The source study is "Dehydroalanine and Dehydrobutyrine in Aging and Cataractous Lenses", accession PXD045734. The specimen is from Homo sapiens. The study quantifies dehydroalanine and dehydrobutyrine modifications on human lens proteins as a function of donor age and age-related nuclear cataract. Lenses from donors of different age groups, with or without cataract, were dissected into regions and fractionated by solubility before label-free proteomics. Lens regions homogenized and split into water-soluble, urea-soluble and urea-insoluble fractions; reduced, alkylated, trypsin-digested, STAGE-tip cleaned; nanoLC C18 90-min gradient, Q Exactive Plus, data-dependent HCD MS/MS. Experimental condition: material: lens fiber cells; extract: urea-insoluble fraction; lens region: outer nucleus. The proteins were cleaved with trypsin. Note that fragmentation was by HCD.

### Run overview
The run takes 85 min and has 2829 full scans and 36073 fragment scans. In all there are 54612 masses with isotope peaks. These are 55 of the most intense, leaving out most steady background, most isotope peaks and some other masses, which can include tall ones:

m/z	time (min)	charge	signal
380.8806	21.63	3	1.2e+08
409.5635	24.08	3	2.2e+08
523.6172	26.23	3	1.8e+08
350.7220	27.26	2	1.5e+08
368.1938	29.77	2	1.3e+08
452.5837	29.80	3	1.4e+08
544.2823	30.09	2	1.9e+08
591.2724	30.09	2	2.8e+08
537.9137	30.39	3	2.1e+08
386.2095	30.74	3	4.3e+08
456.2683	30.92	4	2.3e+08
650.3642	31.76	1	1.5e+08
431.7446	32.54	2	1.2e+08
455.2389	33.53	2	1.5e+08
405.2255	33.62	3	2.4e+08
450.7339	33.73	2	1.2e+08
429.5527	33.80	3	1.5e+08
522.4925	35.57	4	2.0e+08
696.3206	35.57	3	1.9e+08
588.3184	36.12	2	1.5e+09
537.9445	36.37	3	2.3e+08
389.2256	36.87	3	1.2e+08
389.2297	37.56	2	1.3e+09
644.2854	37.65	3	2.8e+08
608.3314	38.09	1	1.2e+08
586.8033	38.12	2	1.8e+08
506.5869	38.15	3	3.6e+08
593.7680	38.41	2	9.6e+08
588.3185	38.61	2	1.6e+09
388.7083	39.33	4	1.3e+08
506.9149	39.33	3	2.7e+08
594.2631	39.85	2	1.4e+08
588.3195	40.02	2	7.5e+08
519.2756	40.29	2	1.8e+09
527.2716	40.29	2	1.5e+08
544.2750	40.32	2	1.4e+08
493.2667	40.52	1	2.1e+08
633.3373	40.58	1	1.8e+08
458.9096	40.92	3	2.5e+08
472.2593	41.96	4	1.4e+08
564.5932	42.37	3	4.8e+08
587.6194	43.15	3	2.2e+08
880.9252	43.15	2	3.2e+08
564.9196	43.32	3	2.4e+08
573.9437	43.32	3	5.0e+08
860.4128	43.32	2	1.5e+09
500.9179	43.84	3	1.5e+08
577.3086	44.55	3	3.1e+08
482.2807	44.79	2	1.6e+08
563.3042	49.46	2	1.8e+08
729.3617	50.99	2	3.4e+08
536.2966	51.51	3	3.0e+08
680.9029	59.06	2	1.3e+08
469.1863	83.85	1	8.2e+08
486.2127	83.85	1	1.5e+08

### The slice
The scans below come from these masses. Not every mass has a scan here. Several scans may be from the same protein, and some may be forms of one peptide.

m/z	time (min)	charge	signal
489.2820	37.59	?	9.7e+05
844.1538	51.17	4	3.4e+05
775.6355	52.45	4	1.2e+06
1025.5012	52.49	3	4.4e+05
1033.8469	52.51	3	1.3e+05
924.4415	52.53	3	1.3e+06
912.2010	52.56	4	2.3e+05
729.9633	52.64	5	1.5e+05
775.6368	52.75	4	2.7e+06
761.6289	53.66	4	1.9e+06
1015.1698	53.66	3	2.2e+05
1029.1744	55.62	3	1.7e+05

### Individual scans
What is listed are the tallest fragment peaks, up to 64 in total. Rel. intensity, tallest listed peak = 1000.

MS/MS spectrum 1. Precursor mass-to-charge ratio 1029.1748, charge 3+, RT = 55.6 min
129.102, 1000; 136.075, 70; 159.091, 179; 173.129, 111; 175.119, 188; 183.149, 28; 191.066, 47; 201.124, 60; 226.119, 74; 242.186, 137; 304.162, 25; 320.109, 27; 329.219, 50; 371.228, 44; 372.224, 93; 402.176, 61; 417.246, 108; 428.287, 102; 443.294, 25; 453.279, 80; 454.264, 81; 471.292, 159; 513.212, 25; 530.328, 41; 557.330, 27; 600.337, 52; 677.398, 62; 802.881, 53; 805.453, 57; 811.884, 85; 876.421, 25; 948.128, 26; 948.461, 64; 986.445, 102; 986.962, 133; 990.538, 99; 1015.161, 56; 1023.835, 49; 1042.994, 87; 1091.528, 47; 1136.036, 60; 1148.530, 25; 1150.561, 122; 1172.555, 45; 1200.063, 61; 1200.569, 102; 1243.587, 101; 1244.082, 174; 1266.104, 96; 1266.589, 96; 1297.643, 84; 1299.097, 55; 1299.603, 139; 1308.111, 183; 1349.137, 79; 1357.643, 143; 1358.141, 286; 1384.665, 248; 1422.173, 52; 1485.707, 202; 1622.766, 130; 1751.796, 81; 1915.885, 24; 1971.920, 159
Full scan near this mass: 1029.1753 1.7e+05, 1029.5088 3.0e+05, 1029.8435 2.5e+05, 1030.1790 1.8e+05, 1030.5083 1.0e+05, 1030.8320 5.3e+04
Candidate sequences:
* SLK[+43.0058]VESGAWIGYEHTSFC[+57.0215]GQQFILER (85%)
From: Beta-crystallin A3 (CRYBA1, P05813)
Fragment ions:
  175.12 y1
  304.16 y2
  417.25 y3
  530.33 y4
  677.40 y5
  805.45 y6
  990.54 y8
  1150.56 y9
  1297.64 y10
  1384.67 y11
  1485.71 y12
  1622.77 y13
  811.88 y13^2
  1751.80 y14
  876.42 y14^2
  1971.92 y16
  986.45 y16^2
  1042.99 y17^2
  1136.04 y18^2
  1200.06 y20^2
  1243.59 y21^2
  1308.11 y22^2
  1357.64 y23^2
  201.12 b2
  372.22 b3
  471.29 b4
  600.34 b5
  802.88 y13-H2O^2
  1299.10 y22-H2O^2
  1299.60 y22-NH3^2
  1349.14 y23-NH3^2
  453.28 b4-H2O
  454.26 b4-NH3
  173.13 a2
  402.18 int SGAW
  136.08 imm(Y)
  159.09 imm(W)
  1200.57 y20^2 13C
  1244.08 y21^2 13C
  1358.14 y23^2 13C

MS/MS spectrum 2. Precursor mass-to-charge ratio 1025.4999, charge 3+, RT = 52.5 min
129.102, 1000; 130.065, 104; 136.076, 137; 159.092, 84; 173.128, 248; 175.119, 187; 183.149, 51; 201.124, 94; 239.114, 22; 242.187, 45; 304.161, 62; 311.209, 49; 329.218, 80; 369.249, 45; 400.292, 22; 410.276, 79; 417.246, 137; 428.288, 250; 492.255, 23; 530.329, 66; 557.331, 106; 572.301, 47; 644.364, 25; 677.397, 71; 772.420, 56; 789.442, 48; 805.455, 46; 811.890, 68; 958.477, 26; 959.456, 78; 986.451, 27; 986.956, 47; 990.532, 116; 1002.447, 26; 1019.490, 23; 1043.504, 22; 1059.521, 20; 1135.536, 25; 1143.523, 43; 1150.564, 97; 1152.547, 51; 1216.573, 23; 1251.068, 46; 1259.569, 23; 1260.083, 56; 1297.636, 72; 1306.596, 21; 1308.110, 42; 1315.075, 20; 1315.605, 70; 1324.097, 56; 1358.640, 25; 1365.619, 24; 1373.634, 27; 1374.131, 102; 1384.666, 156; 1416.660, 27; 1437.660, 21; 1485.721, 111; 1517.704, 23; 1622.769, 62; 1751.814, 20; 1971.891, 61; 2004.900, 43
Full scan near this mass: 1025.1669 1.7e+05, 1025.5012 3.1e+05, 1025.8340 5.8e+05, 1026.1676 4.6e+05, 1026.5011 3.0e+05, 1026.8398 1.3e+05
Compared with scan 1, this peptide measures about 11.02 Da lighter. Shared peaks include that scan's y10, y11, y12, y13, y13^2, y14, y16 and y16^2.
Candidate sequences:
* SLKVESGAW[+31.9898]IGYEHTSFC[+57.0215]GQQFILER (85%)
From: Beta-crystallin A3 (CRYBA1, P05813)
Fragment ions:
  175.12 y1
  304.16 y2
  417.25 y3
  530.33 y4
  677.40 y5
  805.46 y6
  990.53 y8
  1150.56 y9
  1297.64 y10
  1384.67 y11
  1485.72 y12
  1622.77 y13
  811.89 y13^2
  1751.81 y14
  1971.89 y16
  986.45 y16^2
  1259.57 y21^2
  1324.10 y22^2
  1373.63 y23^2
  1437.66 y24^2
  201.12 b2
  329.22 b3
  428.29 b4
  557.33 b5
  644.36 b6
  772.42 b8
  1143.52 y18-NH3^2
  1251.07 y21-NH3^2
  1315.08 y22-H2O^2
  311.21 b3-H2O
  410.28 b4-H2O
  173.13 a2
  400.29 a4
  1019.49 parent-H2O^3
  239.11 int HT
  242.19 int LK
  136.08 imm(Y)
  159.09 imm(W)
  986.96 y16^2 13C

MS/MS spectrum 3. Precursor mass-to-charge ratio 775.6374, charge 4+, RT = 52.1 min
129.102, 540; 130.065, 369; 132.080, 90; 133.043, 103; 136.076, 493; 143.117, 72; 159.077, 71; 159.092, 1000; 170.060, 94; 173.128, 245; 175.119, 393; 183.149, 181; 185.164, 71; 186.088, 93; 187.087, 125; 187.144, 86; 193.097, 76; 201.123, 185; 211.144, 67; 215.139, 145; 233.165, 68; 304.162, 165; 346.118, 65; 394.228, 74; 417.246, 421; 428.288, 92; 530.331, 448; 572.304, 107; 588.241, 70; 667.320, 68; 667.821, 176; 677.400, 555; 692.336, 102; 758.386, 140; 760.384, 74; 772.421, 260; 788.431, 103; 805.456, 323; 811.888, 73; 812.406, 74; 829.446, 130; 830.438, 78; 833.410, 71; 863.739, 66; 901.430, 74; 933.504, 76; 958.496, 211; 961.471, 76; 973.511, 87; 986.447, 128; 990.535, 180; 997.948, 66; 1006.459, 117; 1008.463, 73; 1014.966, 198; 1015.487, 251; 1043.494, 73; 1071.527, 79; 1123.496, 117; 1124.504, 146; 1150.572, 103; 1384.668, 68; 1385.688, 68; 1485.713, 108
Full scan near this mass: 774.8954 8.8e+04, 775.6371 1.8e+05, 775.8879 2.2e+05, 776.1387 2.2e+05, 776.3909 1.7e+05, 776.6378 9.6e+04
Candidate sequences:
* SLKVESGAWIGYE[+57.0215]HTSFC[+57.0215]GQQFILER (50%)
* SLKVESGAWIGYEH[+57.0215]TSFC[+57.0215]GQQFILER (25%)
From: Beta-crystallin A3 (CRYBA1, P05813), if the peptide is right
Fragment ions, taking the likeliest candidate:
  175.12 y1
  304.16 y2
  417.25 y3
  530.33 y4
  677.40 y5
  805.46 y6
  933.50 y7
  990.54 y8
  1150.57 y9
  1384.67 y11
  1485.71 y12
  811.89 y13^2
  986.45 y15^2
  1014.97 y16^2
  201.12 b2
  428.29 b4
  772.42 b8
  958.50 b9
  788.43 y6-NH3
  394.23 y6-H2O^2
  973.51 y8-NH3
  1006.46 y16-NH3^2
  173.13 a2
  186.09 int GQ
  346.12 int C[+57.0215]GQ
  588.24 int YE[+57.0215]HT
  133.04 imm(C(cam))
  136.08 imm(Y)
  159.09 imm(W)

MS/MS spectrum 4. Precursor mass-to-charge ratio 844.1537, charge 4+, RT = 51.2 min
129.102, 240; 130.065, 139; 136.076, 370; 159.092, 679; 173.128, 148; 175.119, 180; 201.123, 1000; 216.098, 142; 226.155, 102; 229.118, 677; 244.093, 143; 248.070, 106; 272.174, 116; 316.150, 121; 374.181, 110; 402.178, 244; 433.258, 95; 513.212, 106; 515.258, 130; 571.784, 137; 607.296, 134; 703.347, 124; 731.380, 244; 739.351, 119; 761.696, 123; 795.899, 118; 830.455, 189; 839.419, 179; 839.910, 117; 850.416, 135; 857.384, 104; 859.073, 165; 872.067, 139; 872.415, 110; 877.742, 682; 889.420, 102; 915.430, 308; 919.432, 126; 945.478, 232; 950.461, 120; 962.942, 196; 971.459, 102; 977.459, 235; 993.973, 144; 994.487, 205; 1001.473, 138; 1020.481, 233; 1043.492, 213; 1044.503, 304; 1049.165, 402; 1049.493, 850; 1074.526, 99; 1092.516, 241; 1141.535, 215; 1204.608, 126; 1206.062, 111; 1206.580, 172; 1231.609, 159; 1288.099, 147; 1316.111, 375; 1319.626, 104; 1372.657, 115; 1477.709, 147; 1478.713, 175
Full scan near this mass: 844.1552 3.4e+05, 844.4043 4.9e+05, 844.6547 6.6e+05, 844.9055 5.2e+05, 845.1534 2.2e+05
Candidate sequences:
* VESGAWIGYEH[+57.0215]TSFC[+57.0215]GQQFILERGEYPR (35%)
From: Beta-crystallin A3 (CRYBA1, P05813), if the peptide is right
Fragment ions:
  175.12 y1
  272.17 y2
  950.46 y15^2
  993.97 y16^2
  1044.50 y17^2
  1141.54 y18^2
  1206.06 y19^2
  1316.11 y21^2
  877.74 y21^3
  1372.66 y22^2
  915.43 y22^3
  977.46 y23^3
  1049.17 y26^3
  229.12 b2
  316.15 b3
  1092.52 b10
  889.42 y7-NH3
  201.12 a2
  216.10 int SGA
  402.18 int SGAW
  136.08 imm(Y)
  159.09 imm(W)
  1049.49 y26^3 13C

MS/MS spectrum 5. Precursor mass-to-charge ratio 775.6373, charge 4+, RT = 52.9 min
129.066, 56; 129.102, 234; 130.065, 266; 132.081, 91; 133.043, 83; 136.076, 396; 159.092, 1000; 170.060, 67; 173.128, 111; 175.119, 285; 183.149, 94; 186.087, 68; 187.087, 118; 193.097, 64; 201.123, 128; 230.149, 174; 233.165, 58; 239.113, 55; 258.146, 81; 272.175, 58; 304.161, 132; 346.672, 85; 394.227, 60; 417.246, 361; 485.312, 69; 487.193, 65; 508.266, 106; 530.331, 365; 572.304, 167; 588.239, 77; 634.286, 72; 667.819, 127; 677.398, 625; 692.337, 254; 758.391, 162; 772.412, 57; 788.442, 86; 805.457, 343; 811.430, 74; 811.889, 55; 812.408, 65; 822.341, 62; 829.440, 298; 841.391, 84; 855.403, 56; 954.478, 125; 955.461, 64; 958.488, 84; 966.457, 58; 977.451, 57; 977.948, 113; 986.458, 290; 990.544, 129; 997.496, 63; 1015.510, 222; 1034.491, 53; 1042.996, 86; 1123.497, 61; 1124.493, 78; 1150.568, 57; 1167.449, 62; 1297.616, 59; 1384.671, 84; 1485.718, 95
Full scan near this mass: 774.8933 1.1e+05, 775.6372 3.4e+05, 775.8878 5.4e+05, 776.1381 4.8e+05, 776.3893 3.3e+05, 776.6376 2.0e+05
Candidate sequences:
* [+57.0215]-SLKVESGAWIGYEHTSFC[+57.0215]GQQFILER (40%)
* SLK[+57.0215]VESGAWIGYEHTSFC[+57.0215]GQQFILER (30%)
From: Beta-crystallin A3 (CRYBA1, P05813), if the peptide is right
Fragment ions, taking the likeliest candidate:
  175.12 y1
  304.16 y2
  417.25 y3
  530.33 y4
  677.40 y5
  805.46 y6
  990.54 y8
  1150.57 y9
  1384.67 y11
  1485.72 y12
  811.89 y13^2
  986.46 y16^2
  1043.00 y17^2
  258.15 b2
  485.31 b4
  829.44 b8
  1015.51 b9
  508.27 b9^2
  394.23 y6-H2O^2
  977.45 y16-H2O^2
  977.95 y16-NH3^2
  1034.49 y17-NH3^2
  811.43 b8-H2O
  812.41 b8-NH3
  966.46 b17-H2O^2
  230.15 a2
  129.07 int GA
  186.09 int GQ
  239.11 int HT
  487.19 int GYEH
  133.04 imm(C(cam))
  136.08 imm(Y)
  159.09 imm(W)

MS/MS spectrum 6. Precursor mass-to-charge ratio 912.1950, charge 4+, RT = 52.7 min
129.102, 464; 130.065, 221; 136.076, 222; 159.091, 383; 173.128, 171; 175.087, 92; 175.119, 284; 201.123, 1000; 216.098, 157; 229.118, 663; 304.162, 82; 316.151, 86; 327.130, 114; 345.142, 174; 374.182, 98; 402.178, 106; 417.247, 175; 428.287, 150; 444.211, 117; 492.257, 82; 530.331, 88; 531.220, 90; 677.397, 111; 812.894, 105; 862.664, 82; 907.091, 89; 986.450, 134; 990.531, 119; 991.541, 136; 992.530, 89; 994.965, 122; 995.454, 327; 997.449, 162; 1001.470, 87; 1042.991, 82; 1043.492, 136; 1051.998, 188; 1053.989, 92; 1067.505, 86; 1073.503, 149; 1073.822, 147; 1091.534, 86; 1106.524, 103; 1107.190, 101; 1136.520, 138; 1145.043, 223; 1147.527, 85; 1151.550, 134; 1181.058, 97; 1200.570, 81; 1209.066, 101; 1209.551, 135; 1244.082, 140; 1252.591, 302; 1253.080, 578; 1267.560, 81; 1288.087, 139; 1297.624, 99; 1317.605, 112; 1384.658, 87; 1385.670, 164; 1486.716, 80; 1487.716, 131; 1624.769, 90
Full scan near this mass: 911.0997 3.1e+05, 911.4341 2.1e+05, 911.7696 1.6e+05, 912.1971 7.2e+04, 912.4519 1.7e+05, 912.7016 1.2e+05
Candidate sequences: no confident match

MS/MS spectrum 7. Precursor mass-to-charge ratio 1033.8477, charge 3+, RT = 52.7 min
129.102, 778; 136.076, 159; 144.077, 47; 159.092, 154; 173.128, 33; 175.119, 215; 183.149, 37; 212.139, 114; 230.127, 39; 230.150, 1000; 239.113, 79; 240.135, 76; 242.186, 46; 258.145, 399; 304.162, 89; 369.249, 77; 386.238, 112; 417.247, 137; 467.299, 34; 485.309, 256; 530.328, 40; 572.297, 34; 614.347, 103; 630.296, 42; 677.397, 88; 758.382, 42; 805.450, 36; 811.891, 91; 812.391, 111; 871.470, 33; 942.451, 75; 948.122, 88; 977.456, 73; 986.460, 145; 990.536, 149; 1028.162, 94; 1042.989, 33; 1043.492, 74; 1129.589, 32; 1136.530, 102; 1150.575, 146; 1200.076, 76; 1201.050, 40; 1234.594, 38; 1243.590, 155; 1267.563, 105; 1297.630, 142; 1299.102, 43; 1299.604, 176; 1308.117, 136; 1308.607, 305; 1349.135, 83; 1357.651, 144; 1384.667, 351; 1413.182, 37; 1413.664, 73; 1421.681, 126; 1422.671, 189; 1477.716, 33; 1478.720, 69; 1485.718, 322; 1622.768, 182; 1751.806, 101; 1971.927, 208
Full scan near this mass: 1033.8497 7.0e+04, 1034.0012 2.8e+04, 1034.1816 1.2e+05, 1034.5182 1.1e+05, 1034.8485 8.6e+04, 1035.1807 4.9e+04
Compared with scan 1, this peptide measures about 14.02 Da heavier. The peaks in common include scan 1's y14, y16, y16^2, y17^2, y20^2, y21^2, y22^2 and y23^2. Shifted by that mass: scan 1's b3 to 386.24, b4 to 485.31, b5 to 614.35.
Candidate sequences:
* [+57.0215]-SLKVESGAWIGYEHTSFC[+57.0215]GQQFILER (70%)
From: Beta-crystallin A3 (CRYBA1, P05813), if the peptide is right
Fragment ions:
  175.12 y1
  304.16 y2
  417.25 y3
  530.33 y4
  677.40 y5
  805.45 y6
  990.54 y8
  1150.58 y9
  1297.63 y10
  1384.67 y11
  1485.72 y12
  1622.77 y13
  811.89 y13^2
  1751.81 y14
  1971.93 y16
  986.46 y16^2
  1042.99 y17^2
  1200.08 y20^2
  1243.59 y21^2
  1308.12 y22^2
  1357.65 y23^2
  1421.68 y24^2
  948.12 y24^3
  258.15 b2
  386.24 b3
  485.31 b4
  614.35 b5
  1477.72 b13
  977.46 y16-H2O^2
  1234.59 y21-H2O^2
  1299.10 y22-H2O^2
  1299.60 y22-NH3^2
  1349.14 y23-NH3^2
  1413.18 y24-NH3^2
  240.14 b2-H2O
  467.30 b4-H2O
  230.15 a2
  1028.16 parent-NH3^3
  239.11 int HT
  242.19 int LK
  136.08 imm(Y)
  159.09 imm(W)
  812.39 y13^2 13C
  1043.49 y17^2 13C
  1308.61 y22^2 13C

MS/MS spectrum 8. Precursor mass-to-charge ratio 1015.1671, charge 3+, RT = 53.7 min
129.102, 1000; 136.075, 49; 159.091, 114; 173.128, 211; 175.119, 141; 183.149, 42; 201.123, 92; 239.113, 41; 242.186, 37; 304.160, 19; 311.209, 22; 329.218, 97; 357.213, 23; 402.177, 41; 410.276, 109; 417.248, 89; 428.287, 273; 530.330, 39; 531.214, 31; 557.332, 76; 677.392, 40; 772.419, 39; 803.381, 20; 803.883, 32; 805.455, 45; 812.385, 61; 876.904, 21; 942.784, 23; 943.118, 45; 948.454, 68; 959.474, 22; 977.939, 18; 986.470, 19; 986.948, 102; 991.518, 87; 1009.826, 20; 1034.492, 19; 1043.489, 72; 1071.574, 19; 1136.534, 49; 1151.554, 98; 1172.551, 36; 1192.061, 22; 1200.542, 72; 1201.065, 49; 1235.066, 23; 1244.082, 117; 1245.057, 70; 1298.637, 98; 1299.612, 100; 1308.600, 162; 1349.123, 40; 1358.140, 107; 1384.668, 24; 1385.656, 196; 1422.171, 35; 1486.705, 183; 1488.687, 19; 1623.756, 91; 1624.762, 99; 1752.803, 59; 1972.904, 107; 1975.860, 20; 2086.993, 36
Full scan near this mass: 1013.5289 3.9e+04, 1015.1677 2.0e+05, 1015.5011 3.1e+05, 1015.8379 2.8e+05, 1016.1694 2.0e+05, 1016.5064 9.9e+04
Compared with scan 2, the neutral mass is about 31.00 Da lighter. Recurring here: that scan's b5, b8, y1, y2, y3, y4, y5 and y6. Shifted by that mass, divided by the ion's charge: that scan's y21^2 to 1244.08, y22^2 to 1308.60, y23^2 to 1358.14, y24^2 to 1422.17.
Candidate sequences:
* SLKVESGAWIGYEHTSFC[+57.0215]GQ[+0.9840]QFILER (95%)
From: Beta-crystallin A3 (CRYBA1, P05813)
Fragment ions:
  175.12 y1
  304.16 y2
  417.25 y3
  530.33 y4
  677.39 y5
  805.46 y6
  991.52 y8
  1151.55 y9
  1298.64 y10
  1385.66 y11
  1486.71 y12
  1623.76 y13
  812.39 y13^2
  1752.80 y14
  876.90 y14^2
  1972.90 y16
  986.95 y16^2
  1043.49 y17^2
  1136.53 y18^2
  1200.54 y20^2
  1244.08 y21^2
  1308.60 y22^2
  1358.14 y23^2
  1422.17 y24^2
  948.45 y24^3
  201.12 b2
  329.22 b3
  428.29 b4
  557.33 b5
  772.42 b8
  1071.57 b10
  803.38 y13-H2O^2
  803.88 y13-NH3^2
  977.94 y16-H2O^2
  1034.49 y17-H2O^2
  1192.06 y20-NH3^2
  1235.07 y21-H2O^2
  1299.61 y22-H2O^2
  1349.12 y23-H2O^2
  311.21 b3-H2O
  410.28 b4-H2O
  173.13 a2
  239.11 int HT
  242.19 int LK
  357.21 int KVE
  402.18 int SGAW
  136.08 imm(Y)
  159.09 imm(W)
  1624.76 y13 13C

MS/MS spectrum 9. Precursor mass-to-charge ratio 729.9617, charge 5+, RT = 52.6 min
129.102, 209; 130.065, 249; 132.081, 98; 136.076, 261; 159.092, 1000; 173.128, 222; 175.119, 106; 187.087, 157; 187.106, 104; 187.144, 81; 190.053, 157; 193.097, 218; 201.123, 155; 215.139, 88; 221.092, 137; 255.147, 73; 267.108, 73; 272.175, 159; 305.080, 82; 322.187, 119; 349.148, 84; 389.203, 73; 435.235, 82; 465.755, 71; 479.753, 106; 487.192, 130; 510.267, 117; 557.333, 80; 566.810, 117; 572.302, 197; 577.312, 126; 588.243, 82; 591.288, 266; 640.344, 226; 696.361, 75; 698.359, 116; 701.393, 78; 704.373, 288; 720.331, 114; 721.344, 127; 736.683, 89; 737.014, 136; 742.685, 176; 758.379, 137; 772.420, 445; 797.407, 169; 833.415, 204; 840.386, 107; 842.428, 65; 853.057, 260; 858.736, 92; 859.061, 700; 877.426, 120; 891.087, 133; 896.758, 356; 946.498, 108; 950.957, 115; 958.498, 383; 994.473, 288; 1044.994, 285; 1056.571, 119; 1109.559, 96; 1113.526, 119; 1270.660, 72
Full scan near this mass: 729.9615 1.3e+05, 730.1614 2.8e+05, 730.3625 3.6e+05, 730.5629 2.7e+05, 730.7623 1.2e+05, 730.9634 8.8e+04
Against scan 8, the neutral mass is about 602.29 Da heavier. Shared peaks include scan 8's b2, b5, b8 and y1. Shifted by that mass, divided by the ion's charge: that scan's y13^2 to 1113.53 (y18^2 here).
Candidate sequences:
* SLKVESGAWIGYEHTSFC[+57.0215]GQ[+0.9840]QFILERGEYPR (85%)
* SLKVESGAWIGYEHTSFC[+57.0215]GQQ[+0.9840]FILERGEYPR (10%)
From: Beta-crystallin A3 (CRYBA1, P05813)
Fragment ions, taking the likeliest candidate:
  175.12 y1
  272.18 y2
  435.24 y3
  389.20 y6^2
  510.27 y8^2
  566.81 y9^2
  640.34 y10^2
  704.37 y11^2
  797.41 y13^2
  877.43 y14^2
  950.96 y15^2
  994.47 y16^2
  1044.99 y17^2
  1113.53 y18^2
  742.69 y18^3
  859.06 y21^3
  896.76 y22^3
  201.12 b2
  557.33 b5
  772.42 b8
  958.50 b9
  479.75 b9^2
  255.15 y2-NH3
  173.13 a2
  193.10 int GY-CO
  221.09 int GY
  267.11 int EH
  487.19 int GYEH
  136.08 imm(Y)
  159.09 imm(W)

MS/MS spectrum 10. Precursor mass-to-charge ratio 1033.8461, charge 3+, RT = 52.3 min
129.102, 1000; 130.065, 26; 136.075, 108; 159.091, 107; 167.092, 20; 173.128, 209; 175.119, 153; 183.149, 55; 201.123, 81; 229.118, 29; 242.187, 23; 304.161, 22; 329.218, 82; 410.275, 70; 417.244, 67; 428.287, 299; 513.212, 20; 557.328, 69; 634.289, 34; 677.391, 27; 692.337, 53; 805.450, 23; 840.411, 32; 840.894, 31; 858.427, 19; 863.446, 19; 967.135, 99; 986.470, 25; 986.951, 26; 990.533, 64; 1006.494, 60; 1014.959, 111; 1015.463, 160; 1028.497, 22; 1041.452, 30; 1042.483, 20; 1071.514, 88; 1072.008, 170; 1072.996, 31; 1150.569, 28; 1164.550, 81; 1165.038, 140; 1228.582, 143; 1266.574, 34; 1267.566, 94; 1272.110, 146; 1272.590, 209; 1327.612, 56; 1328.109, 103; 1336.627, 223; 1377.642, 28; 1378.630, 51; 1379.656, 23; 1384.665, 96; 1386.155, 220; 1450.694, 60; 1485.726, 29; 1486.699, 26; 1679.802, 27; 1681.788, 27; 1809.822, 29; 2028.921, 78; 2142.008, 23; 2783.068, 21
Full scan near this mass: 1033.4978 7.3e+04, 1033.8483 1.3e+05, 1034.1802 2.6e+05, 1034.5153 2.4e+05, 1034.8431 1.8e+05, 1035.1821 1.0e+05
Compared with scan 1, the neutral mass is about 14.01 Da heavier. Shared peaks include that scan's y2, y3, y5, y6, y8, y9, y11 and y12.
Candidate sequences:
* SLKVESGAWIGYEH[+57.0215]TSFC[+57.0215]GQQFILER (90%)
From: Beta-crystallin A3 (CRYBA1, P05813)
Fragment ions:
  175.12 y1
  304.16 y2
  417.24 y3
  677.39 y5
  805.45 y6
  990.53 y8
  1150.57 y9
  1384.67 y11
  1485.73 y12
  1679.80 y13
  840.41 y13^2
  986.47 y15^2
  2028.92 y16
  1014.96 y16^2
  2142.01 y17
  1071.51 y17^2
  1164.55 y18^2
  1228.58 y20^2
  1272.11 y21^2
  1336.63 y22^2
  1386.16 y23^2
  967.14 y24^3
  201.12 b2
  329.22 b3
  428.29 b4
  557.33 b5
  858.43 b15^2
  1327.61 y22-H2O^2
  1328.11 y22-NH3^2
  1377.64 y23-NH3^2
  410.28 b4-H2O
  173.13 a2
  229.12 int VE
  242.19 int LK
  136.08 imm(Y)
  159.09 imm(W)
  1015.46 y16^2 13C
  1072.01 y17^2 13C

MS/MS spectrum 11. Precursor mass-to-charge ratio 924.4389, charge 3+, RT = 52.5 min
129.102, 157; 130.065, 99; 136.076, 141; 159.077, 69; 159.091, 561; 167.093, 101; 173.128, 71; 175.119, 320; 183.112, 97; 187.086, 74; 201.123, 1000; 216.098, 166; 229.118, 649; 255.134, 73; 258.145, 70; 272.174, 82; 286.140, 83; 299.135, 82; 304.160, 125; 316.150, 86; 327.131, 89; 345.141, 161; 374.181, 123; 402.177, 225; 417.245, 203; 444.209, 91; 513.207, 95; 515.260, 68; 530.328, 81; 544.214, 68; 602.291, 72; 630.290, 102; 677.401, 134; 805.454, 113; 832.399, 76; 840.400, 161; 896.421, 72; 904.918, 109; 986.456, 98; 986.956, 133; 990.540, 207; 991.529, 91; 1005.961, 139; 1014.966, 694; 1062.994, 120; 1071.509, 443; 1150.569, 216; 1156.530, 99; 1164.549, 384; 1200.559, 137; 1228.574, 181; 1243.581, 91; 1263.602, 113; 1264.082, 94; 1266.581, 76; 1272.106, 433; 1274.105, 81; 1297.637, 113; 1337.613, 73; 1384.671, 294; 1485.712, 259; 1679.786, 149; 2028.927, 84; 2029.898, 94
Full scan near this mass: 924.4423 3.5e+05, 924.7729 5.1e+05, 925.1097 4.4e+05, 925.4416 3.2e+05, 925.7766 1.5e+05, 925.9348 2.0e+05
Compared with scan 10, the neutral mass is about 328.22 Da lighter. Recurring here: that scan's y13^2, y15^2, y16, y16^2, y17^2, y18^2, y20^2 and y21^2.
Candidate sequences:
* VESGAWIGYEH[+57.0215]TSFC[+57.0215]GQQFILER (75%)
From: Beta-crystallin A3 (CRYBA1, P05813), if the peptide is right
Fragment ions:
  175.12 y1
  304.16 y2
  417.25 y3
  530.33 y4
  677.40 y5
  805.45 y6
  990.54 y8
  1150.57 y9
  1297.64 y10
  1384.67 y11
  1485.71 y12
  1679.79 y13
  840.40 y13^2
  904.92 y14^2
  986.46 y15^2
  2028.93 y16
  1014.97 y16^2
  1071.51 y17^2
  1164.55 y18^2
  1228.57 y20^2
  1272.11 y21^2
  229.12 b2
  316.15 b3
  444.21 b5
  630.29 b6
  896.42 y14-NH3^2
  1005.96 y16-H2O^2
  1062.99 y17-NH3^2
  201.12 a2
  602.29 a6
  216.10 int SGA
  345.14 int ESGA
  402.18 int SGAW
  544.21 int GYEH[+57.0215]
  136.08 imm(Y)
  159.09 imm(W)
  986.96 y15^2 13C

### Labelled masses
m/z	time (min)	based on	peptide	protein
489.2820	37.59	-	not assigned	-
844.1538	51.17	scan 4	VESGAWIGYEH[+57.0215]TSFC[+57.0215]GQQFILERGEYPR (only a guess)	CRYBA1, if the peptide is right
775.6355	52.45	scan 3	SLKVESGAWIGYE[+57.0215]HTSFC[+57.0215]GQQFILER (only a guess)	CRYBA1, if the peptide is right
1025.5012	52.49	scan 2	SLKVESGAW[+31.9898]IGYEHTSFC[+57.0215]GQQFILER	CRYBA1
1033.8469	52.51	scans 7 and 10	SLKVESGAWIGYEH[+57.0215]TSFC[+57.0215]GQQFILER	CRYBA1
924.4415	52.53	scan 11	VESGAWIGYEH[+57.0215]TSFC[+57.0215]GQQFILER (uncertain)	CRYBA1, if the peptide is right
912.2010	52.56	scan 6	not assigned	-
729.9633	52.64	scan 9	SLKVESGAWIGYEHTSFC[+57.0215]GQ[+0.9840]QFILERGEYPR (site uncertain)	CRYBA1
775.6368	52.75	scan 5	[+57.0215]-SLKVESGAWIGYEHTSFC[+57.0215]GQQFILER (only a guess)	CRYBA1, if the peptide is right
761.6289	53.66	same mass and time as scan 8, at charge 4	SLKVESGAWIGYEHTSFC[+57.0215]GQ[+0.9840]QFILER	CRYBA1
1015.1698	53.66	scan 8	SLKVESGAWIGYEHTSFC[+57.0215]GQ[+0.9840]QFILER	CRYBA1
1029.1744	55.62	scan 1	SLK[+43.0058]VESGAWIGYEHTSFC[+57.0215]GQQFILER	CRYBA1

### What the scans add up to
- Scans 1, 2, 8, 9 and 10: 2 peptides of Beta-crystallin A3 (CRYBA1, P05813). These scans cover residues 65-95 of its 215 residues. Scans 3, 4, 5, 7 and 11 may belong here too.